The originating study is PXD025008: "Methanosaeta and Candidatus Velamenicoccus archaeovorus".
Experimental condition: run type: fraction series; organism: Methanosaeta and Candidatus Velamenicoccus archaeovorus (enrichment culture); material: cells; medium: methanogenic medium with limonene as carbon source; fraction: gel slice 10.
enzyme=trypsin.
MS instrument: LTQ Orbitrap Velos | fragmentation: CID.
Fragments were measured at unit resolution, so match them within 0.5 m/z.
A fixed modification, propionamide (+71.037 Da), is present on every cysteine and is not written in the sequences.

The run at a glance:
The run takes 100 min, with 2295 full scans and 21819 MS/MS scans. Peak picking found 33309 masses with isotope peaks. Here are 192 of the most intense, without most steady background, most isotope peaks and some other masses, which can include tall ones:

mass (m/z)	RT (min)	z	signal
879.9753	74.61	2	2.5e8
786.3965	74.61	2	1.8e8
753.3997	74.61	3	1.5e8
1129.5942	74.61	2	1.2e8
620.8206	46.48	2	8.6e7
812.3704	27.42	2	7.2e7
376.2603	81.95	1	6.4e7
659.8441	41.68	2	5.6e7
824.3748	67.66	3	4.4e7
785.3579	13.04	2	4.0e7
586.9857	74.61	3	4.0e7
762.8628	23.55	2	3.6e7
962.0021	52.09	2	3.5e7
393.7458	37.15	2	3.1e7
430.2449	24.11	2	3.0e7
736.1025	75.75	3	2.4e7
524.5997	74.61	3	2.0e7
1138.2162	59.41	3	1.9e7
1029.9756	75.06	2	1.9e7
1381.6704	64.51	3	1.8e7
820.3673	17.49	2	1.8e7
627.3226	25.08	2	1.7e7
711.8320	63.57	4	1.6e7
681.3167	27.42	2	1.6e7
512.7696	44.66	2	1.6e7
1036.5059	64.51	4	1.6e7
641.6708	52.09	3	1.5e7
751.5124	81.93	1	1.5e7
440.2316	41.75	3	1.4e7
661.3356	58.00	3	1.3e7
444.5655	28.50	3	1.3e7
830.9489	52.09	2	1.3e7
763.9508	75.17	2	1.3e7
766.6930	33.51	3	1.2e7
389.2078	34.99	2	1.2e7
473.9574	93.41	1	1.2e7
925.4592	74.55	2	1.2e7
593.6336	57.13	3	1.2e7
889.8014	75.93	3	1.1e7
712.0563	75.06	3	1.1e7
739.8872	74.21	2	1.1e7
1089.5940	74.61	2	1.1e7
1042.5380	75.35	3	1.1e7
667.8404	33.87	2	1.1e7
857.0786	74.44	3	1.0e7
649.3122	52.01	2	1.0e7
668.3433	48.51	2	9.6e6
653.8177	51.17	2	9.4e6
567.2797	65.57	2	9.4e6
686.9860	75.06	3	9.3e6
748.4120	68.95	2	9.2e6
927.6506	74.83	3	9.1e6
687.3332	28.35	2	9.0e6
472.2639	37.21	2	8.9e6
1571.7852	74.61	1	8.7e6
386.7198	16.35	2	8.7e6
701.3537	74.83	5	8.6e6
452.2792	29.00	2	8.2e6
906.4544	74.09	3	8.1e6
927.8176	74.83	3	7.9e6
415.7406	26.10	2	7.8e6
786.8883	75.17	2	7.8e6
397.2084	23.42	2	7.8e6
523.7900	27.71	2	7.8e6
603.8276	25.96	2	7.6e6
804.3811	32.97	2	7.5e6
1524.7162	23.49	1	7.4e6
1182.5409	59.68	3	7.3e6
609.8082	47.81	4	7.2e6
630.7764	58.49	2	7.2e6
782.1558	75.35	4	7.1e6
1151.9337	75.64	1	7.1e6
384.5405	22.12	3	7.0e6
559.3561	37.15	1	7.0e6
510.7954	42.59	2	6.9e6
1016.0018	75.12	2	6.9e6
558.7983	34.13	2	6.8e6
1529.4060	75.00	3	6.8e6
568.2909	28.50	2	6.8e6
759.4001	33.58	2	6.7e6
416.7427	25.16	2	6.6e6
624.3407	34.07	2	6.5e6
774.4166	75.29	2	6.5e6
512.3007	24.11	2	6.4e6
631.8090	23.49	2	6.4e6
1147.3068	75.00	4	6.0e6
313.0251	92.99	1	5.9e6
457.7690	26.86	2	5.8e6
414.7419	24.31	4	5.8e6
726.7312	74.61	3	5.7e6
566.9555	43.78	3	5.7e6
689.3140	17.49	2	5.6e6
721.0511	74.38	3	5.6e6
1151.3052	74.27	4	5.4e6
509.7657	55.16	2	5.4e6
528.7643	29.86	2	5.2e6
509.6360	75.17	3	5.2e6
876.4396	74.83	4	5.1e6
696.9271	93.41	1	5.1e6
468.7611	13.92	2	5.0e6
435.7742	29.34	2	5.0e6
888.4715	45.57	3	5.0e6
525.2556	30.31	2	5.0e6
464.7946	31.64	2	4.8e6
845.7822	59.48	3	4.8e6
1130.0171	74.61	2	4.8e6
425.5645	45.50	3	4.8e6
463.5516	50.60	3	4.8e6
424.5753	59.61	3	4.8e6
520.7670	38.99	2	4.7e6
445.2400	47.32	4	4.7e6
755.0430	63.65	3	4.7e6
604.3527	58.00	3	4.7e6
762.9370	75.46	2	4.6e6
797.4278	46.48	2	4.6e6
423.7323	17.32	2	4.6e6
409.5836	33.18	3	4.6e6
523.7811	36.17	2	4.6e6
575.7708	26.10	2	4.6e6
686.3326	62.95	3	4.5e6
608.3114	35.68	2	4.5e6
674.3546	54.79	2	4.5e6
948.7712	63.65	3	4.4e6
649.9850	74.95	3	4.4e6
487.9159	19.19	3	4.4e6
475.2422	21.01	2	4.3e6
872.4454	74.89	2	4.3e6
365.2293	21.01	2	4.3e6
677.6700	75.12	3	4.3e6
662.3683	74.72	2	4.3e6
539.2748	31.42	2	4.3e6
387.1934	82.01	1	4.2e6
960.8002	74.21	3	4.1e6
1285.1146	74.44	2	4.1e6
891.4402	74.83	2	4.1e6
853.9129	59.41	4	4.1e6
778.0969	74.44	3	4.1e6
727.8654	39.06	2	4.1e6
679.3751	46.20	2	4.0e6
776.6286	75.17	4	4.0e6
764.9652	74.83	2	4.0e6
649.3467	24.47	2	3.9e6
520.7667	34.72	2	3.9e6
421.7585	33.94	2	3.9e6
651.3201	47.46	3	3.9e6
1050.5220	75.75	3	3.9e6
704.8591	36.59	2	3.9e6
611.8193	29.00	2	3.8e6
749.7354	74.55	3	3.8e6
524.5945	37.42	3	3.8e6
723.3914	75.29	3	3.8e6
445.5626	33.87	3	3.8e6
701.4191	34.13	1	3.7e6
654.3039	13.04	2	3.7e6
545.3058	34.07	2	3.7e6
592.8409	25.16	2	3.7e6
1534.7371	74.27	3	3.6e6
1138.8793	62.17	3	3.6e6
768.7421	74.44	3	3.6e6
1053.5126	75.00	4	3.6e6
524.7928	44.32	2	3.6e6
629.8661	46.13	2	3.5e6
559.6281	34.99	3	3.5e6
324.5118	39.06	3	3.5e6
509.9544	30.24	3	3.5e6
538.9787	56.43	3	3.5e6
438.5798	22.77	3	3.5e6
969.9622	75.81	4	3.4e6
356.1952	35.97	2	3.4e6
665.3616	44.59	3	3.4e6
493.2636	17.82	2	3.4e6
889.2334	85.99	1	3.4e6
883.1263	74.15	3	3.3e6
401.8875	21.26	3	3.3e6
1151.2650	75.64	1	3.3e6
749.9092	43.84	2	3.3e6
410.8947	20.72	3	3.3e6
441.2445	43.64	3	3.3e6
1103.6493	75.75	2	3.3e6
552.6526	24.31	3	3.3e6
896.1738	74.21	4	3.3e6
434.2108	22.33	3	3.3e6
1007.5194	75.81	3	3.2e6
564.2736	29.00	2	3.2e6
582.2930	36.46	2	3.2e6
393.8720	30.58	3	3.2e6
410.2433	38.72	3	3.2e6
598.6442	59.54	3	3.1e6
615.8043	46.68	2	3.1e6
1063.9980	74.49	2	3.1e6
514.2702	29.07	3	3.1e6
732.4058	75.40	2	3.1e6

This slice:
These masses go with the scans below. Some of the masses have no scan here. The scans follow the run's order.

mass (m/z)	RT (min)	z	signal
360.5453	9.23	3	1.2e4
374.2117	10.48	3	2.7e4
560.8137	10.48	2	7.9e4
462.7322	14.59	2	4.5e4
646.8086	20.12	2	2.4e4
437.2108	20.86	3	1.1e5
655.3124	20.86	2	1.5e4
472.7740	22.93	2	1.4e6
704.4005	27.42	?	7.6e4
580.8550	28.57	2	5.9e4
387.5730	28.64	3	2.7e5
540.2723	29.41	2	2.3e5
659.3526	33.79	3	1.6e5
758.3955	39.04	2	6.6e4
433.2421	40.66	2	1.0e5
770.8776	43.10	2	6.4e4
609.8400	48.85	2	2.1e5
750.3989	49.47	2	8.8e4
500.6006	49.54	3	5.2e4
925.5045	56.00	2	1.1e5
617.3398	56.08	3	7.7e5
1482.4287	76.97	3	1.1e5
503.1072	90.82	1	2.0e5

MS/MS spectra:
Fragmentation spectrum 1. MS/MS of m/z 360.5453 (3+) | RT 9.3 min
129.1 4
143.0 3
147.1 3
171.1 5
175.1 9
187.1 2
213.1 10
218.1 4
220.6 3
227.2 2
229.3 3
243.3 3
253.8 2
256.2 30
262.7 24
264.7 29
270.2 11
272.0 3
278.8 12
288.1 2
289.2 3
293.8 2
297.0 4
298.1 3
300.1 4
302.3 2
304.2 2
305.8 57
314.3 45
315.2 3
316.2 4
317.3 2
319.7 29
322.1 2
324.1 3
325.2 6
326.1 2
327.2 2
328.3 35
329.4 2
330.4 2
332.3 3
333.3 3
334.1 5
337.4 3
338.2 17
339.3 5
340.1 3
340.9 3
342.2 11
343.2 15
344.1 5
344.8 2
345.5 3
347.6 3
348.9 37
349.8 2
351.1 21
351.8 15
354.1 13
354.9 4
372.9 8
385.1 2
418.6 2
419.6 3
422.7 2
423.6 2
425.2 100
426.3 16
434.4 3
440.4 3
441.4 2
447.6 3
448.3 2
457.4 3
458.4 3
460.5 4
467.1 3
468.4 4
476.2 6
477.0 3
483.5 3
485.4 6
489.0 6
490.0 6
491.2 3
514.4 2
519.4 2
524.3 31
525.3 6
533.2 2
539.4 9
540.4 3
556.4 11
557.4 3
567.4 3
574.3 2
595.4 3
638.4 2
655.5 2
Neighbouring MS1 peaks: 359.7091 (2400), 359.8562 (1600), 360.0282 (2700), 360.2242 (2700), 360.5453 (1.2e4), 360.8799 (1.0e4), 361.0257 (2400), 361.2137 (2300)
Top candidate: KKEVAVSYR (prob. 99%)
Fragment annotation: 175.1 = y1, 338.2 = y2, 425.2 = y3, 524.3 = y4, 262.7 = y4^2+, 595.4 = y5, 485.4 = b4, 556.4 = b5, 278.8 = b5^2+, 655.5 = b6, 328.3 = b6^2+, 539.4 = b5-NH3, 270.2 = b5-NH3^2+ or b5-H2O^2+, 426.3 = y3 isotope, 525.3 = y4 isotope, 540.4 = b5-NH3 isotope, 557.4 = b5 isotope

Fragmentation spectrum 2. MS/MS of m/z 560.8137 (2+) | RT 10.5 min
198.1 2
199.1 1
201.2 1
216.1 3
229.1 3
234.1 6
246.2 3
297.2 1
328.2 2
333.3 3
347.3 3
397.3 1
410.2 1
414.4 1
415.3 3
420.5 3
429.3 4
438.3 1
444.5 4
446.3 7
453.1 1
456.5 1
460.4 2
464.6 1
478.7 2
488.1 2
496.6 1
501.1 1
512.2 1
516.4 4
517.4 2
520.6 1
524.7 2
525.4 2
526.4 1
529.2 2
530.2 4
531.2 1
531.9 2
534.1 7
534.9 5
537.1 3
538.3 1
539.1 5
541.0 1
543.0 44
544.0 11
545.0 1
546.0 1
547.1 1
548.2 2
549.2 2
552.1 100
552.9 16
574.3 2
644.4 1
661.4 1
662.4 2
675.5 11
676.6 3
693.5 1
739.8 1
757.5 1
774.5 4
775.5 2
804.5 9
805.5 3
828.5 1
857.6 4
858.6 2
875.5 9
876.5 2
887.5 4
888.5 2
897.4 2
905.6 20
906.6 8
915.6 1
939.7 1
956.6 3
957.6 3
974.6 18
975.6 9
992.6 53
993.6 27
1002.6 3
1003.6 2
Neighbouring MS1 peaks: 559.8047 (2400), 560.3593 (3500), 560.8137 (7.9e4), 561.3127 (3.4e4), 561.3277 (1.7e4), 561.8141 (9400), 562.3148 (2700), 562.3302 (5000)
Top candidate: KSTETNITVK (prob. 99%)
Fragment annotation: 246.2 = y2, 347.3 = y3, 460.4 = y4, 675.5 = y6, 804.5 = y7, 905.6 = y8, 992.6 = y9, 216.1 = b2, 446.3 = b4, 774.5 = b7, 875.5 = b8, 974.6 = b9, 887.5 = y8-H2O, 429.3 = b4-NH3, 857.6 = b8-H2O, 956.6 = b9-H2O, 552.1 = parent-H2O^2+, 676.6 = y6 isotope, 775.5 = b7 isotope, 805.5 = y7 isotope, 876.5 = b8 isotope, 906.6 = y8 isotope, 993.6 = y9 isotope

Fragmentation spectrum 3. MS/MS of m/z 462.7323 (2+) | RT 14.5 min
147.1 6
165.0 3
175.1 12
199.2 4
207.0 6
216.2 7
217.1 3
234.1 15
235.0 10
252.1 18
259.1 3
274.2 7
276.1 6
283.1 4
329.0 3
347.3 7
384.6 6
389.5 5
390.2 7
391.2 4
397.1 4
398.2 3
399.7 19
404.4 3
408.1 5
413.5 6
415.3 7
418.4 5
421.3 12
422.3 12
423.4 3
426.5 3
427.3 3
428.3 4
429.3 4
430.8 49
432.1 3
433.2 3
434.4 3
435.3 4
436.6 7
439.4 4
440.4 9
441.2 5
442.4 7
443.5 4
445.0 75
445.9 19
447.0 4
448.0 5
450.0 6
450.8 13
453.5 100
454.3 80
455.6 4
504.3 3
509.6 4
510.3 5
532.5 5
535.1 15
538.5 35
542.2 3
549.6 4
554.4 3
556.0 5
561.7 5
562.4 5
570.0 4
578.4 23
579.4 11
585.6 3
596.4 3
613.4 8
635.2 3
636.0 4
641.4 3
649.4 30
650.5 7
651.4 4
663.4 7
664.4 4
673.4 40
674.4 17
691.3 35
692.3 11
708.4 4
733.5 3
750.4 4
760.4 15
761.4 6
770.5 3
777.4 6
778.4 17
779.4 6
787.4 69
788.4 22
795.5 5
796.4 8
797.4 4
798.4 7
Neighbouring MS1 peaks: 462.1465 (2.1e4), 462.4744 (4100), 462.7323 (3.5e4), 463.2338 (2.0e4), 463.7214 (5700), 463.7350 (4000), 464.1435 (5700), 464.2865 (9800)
Top candidate: HNYYLSK (prob. 99%)
Fragment annotation: 147.1 = y1, 347.3 = y3, 510.3 = y4, 673.4 = y5, 787.4 = y6, 252.1 = b2, 415.3 = b3, 691.3 = b5, 778.4 = b6, 216.2 = y2-H2O, 760.4 = b6-H2O, 234.1 = b2-H2O or y2, 453.5 = parent-H2O^2+, 674.4 = y5 isotope, 692.3 = b5 isotope, 779.4 = b6 isotope, 788.4 = y6 isotope

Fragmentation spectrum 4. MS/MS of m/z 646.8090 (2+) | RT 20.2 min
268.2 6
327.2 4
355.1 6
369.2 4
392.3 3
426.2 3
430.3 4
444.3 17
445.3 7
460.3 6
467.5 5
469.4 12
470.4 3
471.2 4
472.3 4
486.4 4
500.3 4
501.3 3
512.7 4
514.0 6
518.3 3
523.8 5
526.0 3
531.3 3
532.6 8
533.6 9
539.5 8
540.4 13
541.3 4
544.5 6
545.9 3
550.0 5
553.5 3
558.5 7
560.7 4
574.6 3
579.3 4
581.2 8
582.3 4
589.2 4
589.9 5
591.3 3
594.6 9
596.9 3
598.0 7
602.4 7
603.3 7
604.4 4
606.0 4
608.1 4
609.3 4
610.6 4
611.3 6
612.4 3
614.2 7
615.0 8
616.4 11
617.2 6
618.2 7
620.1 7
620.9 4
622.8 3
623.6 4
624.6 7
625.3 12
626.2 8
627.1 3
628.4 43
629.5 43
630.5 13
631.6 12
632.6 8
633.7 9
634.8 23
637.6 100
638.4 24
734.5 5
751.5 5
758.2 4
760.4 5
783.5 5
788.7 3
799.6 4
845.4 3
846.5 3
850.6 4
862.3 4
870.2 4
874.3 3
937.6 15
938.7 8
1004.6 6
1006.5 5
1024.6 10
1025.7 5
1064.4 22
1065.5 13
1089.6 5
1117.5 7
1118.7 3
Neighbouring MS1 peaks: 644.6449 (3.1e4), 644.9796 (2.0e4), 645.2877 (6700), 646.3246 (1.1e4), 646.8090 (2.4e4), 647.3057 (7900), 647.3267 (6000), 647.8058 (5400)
Top candidate: none found

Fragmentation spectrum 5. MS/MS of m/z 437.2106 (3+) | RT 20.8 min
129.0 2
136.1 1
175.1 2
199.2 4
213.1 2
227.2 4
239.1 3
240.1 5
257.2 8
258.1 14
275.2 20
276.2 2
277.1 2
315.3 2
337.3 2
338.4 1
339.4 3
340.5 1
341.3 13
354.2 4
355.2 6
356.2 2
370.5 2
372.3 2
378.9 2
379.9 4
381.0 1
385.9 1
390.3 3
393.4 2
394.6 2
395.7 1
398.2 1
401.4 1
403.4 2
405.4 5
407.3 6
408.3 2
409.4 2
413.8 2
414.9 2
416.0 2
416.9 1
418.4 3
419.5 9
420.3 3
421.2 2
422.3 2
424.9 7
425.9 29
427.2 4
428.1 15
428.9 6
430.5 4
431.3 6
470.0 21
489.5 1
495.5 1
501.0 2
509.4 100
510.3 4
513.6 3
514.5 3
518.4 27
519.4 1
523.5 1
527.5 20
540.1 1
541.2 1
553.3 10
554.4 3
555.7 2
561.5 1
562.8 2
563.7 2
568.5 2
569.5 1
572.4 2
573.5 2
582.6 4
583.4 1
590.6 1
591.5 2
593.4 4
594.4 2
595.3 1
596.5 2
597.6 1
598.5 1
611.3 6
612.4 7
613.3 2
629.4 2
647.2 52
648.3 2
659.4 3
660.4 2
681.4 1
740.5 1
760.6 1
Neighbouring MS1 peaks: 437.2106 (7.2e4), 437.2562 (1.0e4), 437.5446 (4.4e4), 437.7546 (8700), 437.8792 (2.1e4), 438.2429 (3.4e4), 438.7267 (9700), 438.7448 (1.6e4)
Top candidate: QQDAWKYDQK (prob. 99%)
Fragment annotation: 275.2 = y2, 390.3 = y3, 553.3 = y4, 341.3 = y5^2+, 470.0 = y7^2+, 527.5 = y8^2+, 591.5 = y9^2+, 258.1 = y2-NH3, 239.1 = b2-H2O, 240.1 = b2-NH3, 354.2 = b3-H2O, 355.2 = b3-NH3, 509.4 = b8-H2O^2+, 518.4 = b8^2+ or y8-H2O^2+, 356.2 = b3-NH3 isotope, 554.4 = y4 isotope

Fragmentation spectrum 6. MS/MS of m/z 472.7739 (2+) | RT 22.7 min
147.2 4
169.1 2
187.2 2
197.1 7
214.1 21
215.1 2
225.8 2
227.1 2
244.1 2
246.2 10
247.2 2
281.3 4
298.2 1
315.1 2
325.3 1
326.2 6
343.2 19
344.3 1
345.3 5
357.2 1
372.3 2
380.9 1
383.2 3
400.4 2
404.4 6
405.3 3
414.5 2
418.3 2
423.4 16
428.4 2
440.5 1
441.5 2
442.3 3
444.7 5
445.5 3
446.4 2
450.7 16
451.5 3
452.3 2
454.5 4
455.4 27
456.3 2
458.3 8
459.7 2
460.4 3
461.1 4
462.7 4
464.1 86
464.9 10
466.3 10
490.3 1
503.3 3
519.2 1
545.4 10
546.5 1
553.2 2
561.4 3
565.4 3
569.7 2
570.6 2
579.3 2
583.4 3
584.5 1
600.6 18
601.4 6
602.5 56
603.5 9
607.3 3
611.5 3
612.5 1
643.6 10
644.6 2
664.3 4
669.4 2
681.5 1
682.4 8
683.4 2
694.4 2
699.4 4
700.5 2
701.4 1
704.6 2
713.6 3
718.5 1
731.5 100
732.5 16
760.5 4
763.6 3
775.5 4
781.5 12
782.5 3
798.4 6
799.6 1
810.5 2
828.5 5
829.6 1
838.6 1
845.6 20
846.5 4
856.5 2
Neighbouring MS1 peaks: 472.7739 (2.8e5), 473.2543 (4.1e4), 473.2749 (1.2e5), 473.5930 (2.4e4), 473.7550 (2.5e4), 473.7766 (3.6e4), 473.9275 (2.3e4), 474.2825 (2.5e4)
Top candidate: VNEGSLVVK (prob. 99%)
Fragment annotation: 147.2 = y1, 246.2 = y2, 345.3 = y3, 458.3 = y4, 545.4 = y5, 602.5 = y6, 731.5 = y7, 845.6 = y8, 423.4 = y8^2+, 214.1 = b2, 343.2 = b3, 400.4 = b4, 600.6 = b6, 699.4 = b7, 798.4 = b8, 828.5 = y8-NH3, 197.1 = b2-NH3, 326.2 = b3-NH3, 383.2 = b4-NH3, 583.4 = b6-NH3, 682.4 = b7-NH3, 781.5 = b8-NH3, 464.1 = parent-H2O^2+, 546.5 = y5 isotope, 584.5 = b6-NH3 isotope, 601.4 = b6 isotope, 603.5 = y6 isotope, 683.4 = b7-NH3 isotope, 700.5 = b7 isotope, 732.5 = y7 isotope, 782.5 = b8-NH3 isotope, 799.6 = b8 isotope, 829.6 = y8-NH3 isotope, 846.5 = y8 isotope

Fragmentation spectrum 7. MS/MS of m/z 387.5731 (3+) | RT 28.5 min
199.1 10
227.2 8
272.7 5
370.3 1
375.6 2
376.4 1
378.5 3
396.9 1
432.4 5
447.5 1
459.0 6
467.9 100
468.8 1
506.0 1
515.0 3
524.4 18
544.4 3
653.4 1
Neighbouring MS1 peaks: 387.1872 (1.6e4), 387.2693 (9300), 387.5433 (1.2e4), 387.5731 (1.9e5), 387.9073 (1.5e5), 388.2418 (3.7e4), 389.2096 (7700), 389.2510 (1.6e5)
Top candidate: LLAATFPATKK (prob. 99%)
Fragment annotation: 544.4 = y5, 272.7 = y5^2+, 432.4 = y8^2+, 467.9 = y9^2+, 524.4 = y10^2+, 227.2 = b2, 459.0 = y9-H2O^2+, 199.1 = a2

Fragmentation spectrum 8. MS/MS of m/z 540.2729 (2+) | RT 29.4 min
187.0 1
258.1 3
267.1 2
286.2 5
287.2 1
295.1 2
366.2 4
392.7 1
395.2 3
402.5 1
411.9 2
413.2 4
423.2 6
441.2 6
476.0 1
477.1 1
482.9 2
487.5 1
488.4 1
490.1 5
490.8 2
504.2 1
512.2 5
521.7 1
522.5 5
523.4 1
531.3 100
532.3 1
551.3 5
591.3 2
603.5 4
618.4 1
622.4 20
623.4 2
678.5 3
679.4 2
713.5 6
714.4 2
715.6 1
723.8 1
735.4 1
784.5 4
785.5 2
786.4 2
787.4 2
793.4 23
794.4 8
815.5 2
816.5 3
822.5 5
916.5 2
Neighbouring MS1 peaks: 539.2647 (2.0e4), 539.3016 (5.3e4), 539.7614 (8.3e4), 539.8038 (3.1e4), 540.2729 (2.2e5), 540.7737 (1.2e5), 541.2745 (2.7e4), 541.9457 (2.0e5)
Top candidate: QESIAQFEK (prob. 95%)
Fragment annotation: 423.2 = y3, 551.3 = y4, 622.4 = y5, 822.5 = y7, 258.1 = b2, 441.2 = b4-NH3, 512.2 = b5-NH3, 787.4 = b7-NH3, 531.3 = parent-H2O^2+, 623.4 = y5 isotope

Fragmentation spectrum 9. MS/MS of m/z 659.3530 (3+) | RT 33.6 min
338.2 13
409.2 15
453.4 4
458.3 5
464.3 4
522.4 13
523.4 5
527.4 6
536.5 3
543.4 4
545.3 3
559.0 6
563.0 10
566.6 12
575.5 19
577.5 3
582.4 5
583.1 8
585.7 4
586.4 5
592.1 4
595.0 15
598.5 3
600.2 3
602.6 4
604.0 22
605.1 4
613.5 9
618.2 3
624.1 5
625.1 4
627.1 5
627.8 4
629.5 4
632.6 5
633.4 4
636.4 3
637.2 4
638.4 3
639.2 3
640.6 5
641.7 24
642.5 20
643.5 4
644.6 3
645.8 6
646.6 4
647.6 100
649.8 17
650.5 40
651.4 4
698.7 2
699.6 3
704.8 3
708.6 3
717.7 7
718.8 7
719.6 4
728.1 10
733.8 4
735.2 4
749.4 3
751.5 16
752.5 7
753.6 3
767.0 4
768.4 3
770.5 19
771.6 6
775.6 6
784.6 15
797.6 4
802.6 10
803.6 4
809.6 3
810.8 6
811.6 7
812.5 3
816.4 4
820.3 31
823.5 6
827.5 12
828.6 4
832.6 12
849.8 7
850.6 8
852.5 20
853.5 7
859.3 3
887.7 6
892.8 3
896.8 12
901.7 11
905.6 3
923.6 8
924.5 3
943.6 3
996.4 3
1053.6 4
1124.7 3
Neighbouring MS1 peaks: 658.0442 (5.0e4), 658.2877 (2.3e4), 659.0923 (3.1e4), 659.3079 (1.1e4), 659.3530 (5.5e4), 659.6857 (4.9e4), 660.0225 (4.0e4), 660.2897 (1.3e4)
Top candidate: ALKTEVQGPEATTQIAYR (prob. 99%)
Fragment annotation: 338.2 = y2, 409.2 = y3, 522.4 = y4, 650.5 = y5, 751.5 = y6, 852.5 = y7, 923.6 = y8, 575.5 = y10^2+, 604.0 = y11^2+, 832.6 = y15^2+, 896.8 = y16^2+, 543.4 = b5, 770.5 = b7, 827.5 = b8, 1053.6 = b10, 1124.7 = b11, 563.0 = b11^2+, 613.5 = b12^2+, 728.1 = b14^2+, 784.6 = b15^2+, 820.3 = b16^2+, 901.7 = b17^2+, 905.6 = y8-H2O, 566.6 = y10-H2O^2+, 595.0 = y11-H2O^2+, 523.4 = y4 isotope, 651.4 = y5 isotope, 771.6 = b7 isotope, 828.6 = b8 isotope, 853.5 = y7 isotope

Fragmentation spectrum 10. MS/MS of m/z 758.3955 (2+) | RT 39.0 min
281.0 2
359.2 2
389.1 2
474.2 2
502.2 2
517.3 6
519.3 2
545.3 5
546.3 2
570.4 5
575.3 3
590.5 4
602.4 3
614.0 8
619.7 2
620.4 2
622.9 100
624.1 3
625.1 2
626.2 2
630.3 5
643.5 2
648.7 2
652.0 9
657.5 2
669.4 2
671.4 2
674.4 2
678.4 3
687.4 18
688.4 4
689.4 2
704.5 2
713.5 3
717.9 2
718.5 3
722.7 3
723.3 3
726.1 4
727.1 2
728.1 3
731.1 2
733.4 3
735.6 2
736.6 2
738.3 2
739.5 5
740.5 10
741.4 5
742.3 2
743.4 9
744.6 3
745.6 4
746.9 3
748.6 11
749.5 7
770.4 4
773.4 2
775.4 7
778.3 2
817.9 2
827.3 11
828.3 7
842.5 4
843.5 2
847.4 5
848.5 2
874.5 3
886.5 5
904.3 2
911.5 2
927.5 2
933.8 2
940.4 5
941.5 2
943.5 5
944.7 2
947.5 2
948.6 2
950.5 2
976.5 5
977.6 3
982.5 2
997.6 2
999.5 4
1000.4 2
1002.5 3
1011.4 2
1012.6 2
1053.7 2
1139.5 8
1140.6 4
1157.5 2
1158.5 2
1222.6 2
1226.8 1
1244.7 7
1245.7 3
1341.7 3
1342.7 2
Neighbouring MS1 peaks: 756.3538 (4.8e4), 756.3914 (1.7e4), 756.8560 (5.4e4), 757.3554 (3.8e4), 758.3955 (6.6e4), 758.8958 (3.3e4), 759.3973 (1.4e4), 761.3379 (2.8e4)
Top candidate: AAEPGM[Oxidation]TVIIQVDR (prob. 99%)
Fragment annotation: 517.3 = y4, 630.3 = y5, 743.4 = y6, 842.5 = y7, 943.5 = y8, 1244.7 = y11, 622.9 = y11^2+, 687.4 = y12^2+, 886.5 = b9, 999.5 = b10, 1341.7 = b13, 545.3 = a6, 744.6 = y6 isotope, 843.5 = y7 isotope, 944.7 = y8 isotope, 1000.4 = b10 isotope, 1245.7 = y11 isotope, 1342.7 = b13 isotope

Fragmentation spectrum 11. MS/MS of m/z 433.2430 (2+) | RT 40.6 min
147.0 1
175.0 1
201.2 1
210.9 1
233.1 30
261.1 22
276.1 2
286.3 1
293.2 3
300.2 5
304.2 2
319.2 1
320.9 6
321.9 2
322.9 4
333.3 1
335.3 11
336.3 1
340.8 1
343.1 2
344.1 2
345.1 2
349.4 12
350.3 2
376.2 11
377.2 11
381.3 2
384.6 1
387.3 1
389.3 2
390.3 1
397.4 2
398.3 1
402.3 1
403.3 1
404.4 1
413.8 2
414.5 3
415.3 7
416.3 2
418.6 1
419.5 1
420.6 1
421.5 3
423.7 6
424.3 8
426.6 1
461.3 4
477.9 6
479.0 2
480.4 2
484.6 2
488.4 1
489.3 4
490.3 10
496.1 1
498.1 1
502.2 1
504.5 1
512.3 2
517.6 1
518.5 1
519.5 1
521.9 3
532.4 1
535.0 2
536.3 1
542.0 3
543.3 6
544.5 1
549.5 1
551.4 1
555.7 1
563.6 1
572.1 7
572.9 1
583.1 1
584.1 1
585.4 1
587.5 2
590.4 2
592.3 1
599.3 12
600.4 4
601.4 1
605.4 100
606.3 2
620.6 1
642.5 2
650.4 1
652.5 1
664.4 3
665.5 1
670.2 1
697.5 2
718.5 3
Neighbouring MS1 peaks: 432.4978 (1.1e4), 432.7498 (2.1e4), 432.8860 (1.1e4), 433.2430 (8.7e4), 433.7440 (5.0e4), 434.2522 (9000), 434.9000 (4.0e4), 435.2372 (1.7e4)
Top candidate: FLDITTR (prob. 99%)
Fragment annotation: 276.1 = y2, 377.2 = y3, 490.3 = y4, 605.4 = y5, 718.5 = y6, 261.1 = b2, 376.2 = b3, 489.3 = b4, 233.1 = a2, 461.3 = a4, 424.3 = parent-H2O^2+, 606.3 = y5 isotope

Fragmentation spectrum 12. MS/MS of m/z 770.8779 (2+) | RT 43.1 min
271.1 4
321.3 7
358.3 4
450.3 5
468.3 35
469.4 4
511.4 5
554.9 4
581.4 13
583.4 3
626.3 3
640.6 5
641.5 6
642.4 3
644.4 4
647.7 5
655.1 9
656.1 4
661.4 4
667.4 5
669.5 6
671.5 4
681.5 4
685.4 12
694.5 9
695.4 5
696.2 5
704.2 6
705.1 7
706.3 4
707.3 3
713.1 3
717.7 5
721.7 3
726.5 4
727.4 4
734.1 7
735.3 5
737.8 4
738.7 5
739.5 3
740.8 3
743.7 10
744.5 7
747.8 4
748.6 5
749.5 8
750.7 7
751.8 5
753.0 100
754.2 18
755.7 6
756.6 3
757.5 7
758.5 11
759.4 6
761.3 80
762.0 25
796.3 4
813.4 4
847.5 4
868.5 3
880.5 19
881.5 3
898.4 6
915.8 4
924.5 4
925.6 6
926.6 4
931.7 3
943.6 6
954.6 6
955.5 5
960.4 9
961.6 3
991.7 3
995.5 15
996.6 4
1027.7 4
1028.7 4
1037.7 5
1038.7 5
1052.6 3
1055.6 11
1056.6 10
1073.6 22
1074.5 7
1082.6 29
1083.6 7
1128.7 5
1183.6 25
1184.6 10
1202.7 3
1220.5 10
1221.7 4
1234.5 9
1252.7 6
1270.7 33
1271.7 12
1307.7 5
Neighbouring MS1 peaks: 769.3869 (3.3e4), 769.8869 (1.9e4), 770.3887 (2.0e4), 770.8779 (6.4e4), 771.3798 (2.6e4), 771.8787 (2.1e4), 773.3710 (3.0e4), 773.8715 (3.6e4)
Top candidate: GNVSTSDGELIFSSK (prob. 99%)
Fragment annotation: 321.3 = y3, 468.3 = y4, 581.4 = y5, 694.5 = y6, 880.5 = y8, 995.5 = y9, 1082.6 = y10, 1183.6 = y11, 1270.7 = y12, 685.4 = y13^2+, 358.3 = b4, 661.4 = b7, 847.5 = b9, 960.4 = b10, 1073.6 = b11, 1220.5 = b12, 1307.7 = b13, 450.3 = y4-H2O, 1252.7 = y12-H2O, 1055.6 = b11-H2O, 1202.7 = b12-H2O, 762.0 = parent-H2O^2+, 469.4 = y4 isotope, 695.4 = y6 isotope, 881.5 = y8 isotope, 996.6 = y9 isotope, 1074.5 = b11 isotope, 1083.6 = y10 isotope, 1184.6 = y11 isotope, 1221.7 = b12 isotope, 1271.7 = y12 isotope

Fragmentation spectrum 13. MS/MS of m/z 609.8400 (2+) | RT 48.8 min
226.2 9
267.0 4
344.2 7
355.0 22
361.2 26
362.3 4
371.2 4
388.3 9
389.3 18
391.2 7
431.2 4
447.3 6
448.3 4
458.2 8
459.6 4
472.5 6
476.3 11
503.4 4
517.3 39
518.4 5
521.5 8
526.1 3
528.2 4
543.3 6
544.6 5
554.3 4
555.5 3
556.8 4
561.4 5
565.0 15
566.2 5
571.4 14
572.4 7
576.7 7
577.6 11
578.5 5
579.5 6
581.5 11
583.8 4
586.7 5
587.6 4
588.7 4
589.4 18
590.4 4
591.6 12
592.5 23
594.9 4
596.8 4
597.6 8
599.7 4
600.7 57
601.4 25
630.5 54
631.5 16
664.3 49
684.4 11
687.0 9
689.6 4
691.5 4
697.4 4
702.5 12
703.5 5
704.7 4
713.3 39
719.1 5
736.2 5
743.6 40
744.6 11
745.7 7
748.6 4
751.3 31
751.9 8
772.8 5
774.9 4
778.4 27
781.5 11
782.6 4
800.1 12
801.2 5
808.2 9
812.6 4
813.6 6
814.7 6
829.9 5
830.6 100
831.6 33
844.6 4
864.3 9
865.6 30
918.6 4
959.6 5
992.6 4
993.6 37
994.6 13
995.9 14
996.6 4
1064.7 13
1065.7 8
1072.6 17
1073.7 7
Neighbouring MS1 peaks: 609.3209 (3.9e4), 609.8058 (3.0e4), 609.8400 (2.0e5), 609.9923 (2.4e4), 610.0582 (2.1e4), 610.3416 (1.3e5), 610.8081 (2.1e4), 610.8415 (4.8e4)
Top candidate: GPAYSIIEQIK (prob. 99%)
Fragment annotation: 388.3 = y3, 517.3 = y4, 630.5 = y5, 743.6 = y6, 830.6 = y7, 993.6 = y8, 1064.7 = y9, 581.5 = y10^2+, 226.2 = b3, 389.3 = b4, 476.3 = b5, 589.4 = b6, 702.5 = b7, 959.6 = b9, 1072.6 = b10, 812.6 = y7-H2O, 458.2 = b5-H2O, 571.4 = b6-H2O, 684.4 = b7-H2O, 361.2 = a4, 561.4 = a6, 600.7 = parent-H2O^2+, 518.4 = y4 isotope, 590.4 = b6 isotope, 631.5 = y5 isotope, 703.5 = b7 isotope, 744.6 = y6 isotope, 994.6 = y8 isotope, 1065.7 = y9 isotope, 1073.7 = b10 isotope

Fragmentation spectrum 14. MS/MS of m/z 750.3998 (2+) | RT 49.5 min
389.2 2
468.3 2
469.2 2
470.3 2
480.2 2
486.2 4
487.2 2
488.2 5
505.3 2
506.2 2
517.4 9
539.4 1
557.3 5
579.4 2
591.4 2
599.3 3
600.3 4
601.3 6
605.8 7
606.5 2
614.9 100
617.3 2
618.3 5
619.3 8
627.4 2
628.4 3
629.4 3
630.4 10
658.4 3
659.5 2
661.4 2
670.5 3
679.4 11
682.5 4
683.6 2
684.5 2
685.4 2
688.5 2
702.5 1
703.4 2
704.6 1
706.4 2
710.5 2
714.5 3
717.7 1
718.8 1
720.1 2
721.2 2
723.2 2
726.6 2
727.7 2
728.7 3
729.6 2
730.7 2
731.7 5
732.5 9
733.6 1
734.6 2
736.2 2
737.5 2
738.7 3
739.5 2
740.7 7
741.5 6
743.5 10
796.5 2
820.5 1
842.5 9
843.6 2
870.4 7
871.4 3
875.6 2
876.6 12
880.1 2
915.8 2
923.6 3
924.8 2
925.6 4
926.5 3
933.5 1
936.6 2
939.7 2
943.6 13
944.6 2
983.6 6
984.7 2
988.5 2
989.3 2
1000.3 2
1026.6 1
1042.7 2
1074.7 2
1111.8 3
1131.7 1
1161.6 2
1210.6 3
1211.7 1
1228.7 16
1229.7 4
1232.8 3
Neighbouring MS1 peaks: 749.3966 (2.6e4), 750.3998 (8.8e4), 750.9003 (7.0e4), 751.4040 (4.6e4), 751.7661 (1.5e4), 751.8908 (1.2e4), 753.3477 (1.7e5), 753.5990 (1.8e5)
Relative to scan 10, this peptide measures about 15.99 Da lighter. The peaks in common include scan 10's y4, y5, y6, y7 and y8. Moved by the same mass, divided by the ion's charge: scan 10's b9 to 870.4, b10 to 983.6, y11 to 1228.7, y11^2+ to 614.9, y12^2+ to 679.4.
Top candidate: AAEPGMTVIIQVDR (prob. 99%)
Fragment annotation: 389.2 = y3, 517.4 = y4, 630.4 = y5, 743.5 = y6, 842.5 = y7, 943.6 = y8, 1074.7 = y9, 1228.7 = y11, 614.9 = y11^2+, 679.4 = y12^2+, 557.3 = b6, 658.4 = b7, 870.4 = b9, 983.6 = b10, 1111.8 = b11, 925.6 = y8-H2O, 739.5 = b8-H2O, 843.6 = y7 isotope, 871.4 = b9 isotope, 944.6 = y8 isotope, 984.7 = b10 isotope, 1229.7 = y11 isotope

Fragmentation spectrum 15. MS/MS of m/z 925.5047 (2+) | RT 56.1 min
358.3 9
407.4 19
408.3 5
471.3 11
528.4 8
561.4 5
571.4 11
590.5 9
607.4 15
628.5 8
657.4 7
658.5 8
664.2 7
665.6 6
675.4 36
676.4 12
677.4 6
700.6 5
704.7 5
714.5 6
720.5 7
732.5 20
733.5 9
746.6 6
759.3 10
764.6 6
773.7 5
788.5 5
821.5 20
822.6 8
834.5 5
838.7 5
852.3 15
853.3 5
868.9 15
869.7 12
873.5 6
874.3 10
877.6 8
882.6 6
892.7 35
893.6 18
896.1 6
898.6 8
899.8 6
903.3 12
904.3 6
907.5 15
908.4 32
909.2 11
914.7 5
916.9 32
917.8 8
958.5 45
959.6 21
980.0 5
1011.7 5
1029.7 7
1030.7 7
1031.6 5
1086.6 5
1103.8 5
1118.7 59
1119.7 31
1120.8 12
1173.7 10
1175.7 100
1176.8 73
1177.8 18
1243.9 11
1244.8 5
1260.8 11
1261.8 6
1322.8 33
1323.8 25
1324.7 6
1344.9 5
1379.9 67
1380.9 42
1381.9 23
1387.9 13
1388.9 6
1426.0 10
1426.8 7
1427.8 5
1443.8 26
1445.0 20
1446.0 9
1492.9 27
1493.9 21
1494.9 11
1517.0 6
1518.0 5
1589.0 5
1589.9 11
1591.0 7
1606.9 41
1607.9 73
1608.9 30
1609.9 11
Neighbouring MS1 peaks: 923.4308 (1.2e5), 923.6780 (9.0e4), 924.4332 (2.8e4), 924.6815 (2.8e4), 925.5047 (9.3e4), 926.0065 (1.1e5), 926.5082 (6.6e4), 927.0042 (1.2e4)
Top candidate: NKDLGFGPSITLTVYPK (prob. 99%)
Fragment annotation: 407.4 = y3, 607.4 = y5, 720.5 = y6, 821.5 = y7, 1118.7 = y10, 1175.7 = y11, 1322.8 = y12, 1379.9 = y13, 1492.9 = y14, 1607.9 = y15, 868.9 = y16^2+, 358.3 = b3, 471.3 = b4, 528.4 = b5, 675.4 = b6, 732.5 = b7, 1029.7 = b10, 1243.9 = b12, 1344.9 = b13, 1443.8 = b14, 1606.9 = b15, 590.5 = y5-NH3, 657.4 = b6-H2O, 658.5 = b6-NH3, 714.5 = b7-H2O, 898.6 = b9-H2O, 1011.7 = b10-H2O, 1426.0 = b14-H2O, 1589.0 = b15-H2O, 1589.9 = b15-NH3 or y15-H2O, 916.9 = parent-H2O^2+, 408.3 = y3 isotope, 676.4 = b6 isotope, 733.5 = b7 isotope, 822.6 = y7 isotope, 899.8 = b9-H2O isotope, 1119.7 = y10 isotope, 1176.8 = y11 isotope, 1244.8 = b12 isotope, 1323.8 = y12 isotope, 1380.9 = y13 isotope, 1445.0 = b14 isotope, 1493.9 = y14 isotope, 1608.9 = y15 isotope

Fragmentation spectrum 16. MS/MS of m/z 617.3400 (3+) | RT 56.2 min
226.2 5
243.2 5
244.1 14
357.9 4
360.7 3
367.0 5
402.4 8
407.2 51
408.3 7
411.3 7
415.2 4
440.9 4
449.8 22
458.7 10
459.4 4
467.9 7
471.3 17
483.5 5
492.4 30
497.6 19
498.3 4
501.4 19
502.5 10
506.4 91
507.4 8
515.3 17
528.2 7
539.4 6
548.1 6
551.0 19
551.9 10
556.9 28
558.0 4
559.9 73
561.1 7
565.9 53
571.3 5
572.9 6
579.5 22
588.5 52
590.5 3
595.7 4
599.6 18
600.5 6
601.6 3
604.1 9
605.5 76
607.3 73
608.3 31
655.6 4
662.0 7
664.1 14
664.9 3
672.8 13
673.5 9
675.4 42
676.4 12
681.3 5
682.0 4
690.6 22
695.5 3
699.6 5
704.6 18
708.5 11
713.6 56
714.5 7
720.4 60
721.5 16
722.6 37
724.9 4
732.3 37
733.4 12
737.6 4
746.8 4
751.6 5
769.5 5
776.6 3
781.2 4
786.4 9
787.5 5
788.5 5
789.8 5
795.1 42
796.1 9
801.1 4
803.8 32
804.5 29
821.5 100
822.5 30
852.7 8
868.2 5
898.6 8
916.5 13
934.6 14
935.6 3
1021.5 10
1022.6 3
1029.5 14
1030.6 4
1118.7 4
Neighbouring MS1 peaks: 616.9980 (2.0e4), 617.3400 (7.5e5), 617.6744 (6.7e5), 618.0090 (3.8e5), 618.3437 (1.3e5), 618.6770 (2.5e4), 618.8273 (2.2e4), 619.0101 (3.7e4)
The same neutral mass as scan 15, in a different charge state and at about the same time. Shared peaks include scan 15's b6, b7, b10, y3, y5, y6, y7 and y10.
Top candidate: NKDLGFGPSITLTVYPK (prob. 99%)
Fragment annotation: 244.1 = y2, 407.2 = y3, 506.4 = y4, 607.3 = y5, 720.4 = y6, 821.5 = y7, 411.3 = y7^2+, 934.6 = y8, 467.9 = y8^2+, 1021.5 = y9, 1118.7 = y10, 559.9 = y10^2+, 588.5 = y11^2+, 662.0 = y12^2+, 690.6 = y13^2+, 243.2 = b2, 471.3 = b4, 675.4 = b6, 732.3 = b7, 415.2 = b8^2+, 458.7 = b9^2+, 1029.5 = b10, 515.3 = b10^2+, 565.9 = b11^2+, 672.8 = b13^2+, 722.6 = b14^2+, 803.8 = b15^2+, 551.0 = y10-H2O^2+, 449.8 = b9-H2O^2+, 556.9 = b11-H2O^2+, 664.1 = b13-H2O^2+, 713.6 = b14-H2O^2+, 795.1 = b15-H2O^2+, 579.5 = y11-H2O^2+ or y16^3+, 916.5 = b9 or y8-H2O, 408.3 = y3 isotope, 507.4 = y4 isotope, 608.3 = y5 isotope, 676.4 = b6 isotope, 721.5 = y6 isotope, 733.4 = b7 isotope, 822.5 = y7 isotope, 935.6 = y8 isotope, 1022.6 = y9 isotope, 1030.6 = b10 isotope

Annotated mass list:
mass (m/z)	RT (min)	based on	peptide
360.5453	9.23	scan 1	KKEVAVSYR
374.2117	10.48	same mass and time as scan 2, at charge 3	KSTETNITVK
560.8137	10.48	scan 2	KSTETNITVK
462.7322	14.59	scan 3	HNYYLSK
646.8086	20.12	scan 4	unknown
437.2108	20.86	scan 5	QQDAWKYDQK
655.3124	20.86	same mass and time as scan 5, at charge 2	QQDAWKYDQK
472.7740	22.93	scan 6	VNEGSLVVK
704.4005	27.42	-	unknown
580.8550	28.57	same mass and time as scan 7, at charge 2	LLAATFPATKK
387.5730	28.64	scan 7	LLAATFPATKK
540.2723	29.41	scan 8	QESIAQFEK
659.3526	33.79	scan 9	ALKTEVQGPEATTQIAYR
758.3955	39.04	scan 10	AAEPGM[Oxidation]TVIIQVDR
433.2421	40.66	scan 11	FLDITTR
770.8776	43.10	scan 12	GNVSTSDGELIFSSK
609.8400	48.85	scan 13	GPAYSIIEQIK
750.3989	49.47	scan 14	AAEPGMTVIIQVDR
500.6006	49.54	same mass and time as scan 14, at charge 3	AAEPGMTVIIQVDR
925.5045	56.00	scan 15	NKDLGFGPSITLTVYPK
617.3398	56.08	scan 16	NKDLGFGPSITLTVYPK
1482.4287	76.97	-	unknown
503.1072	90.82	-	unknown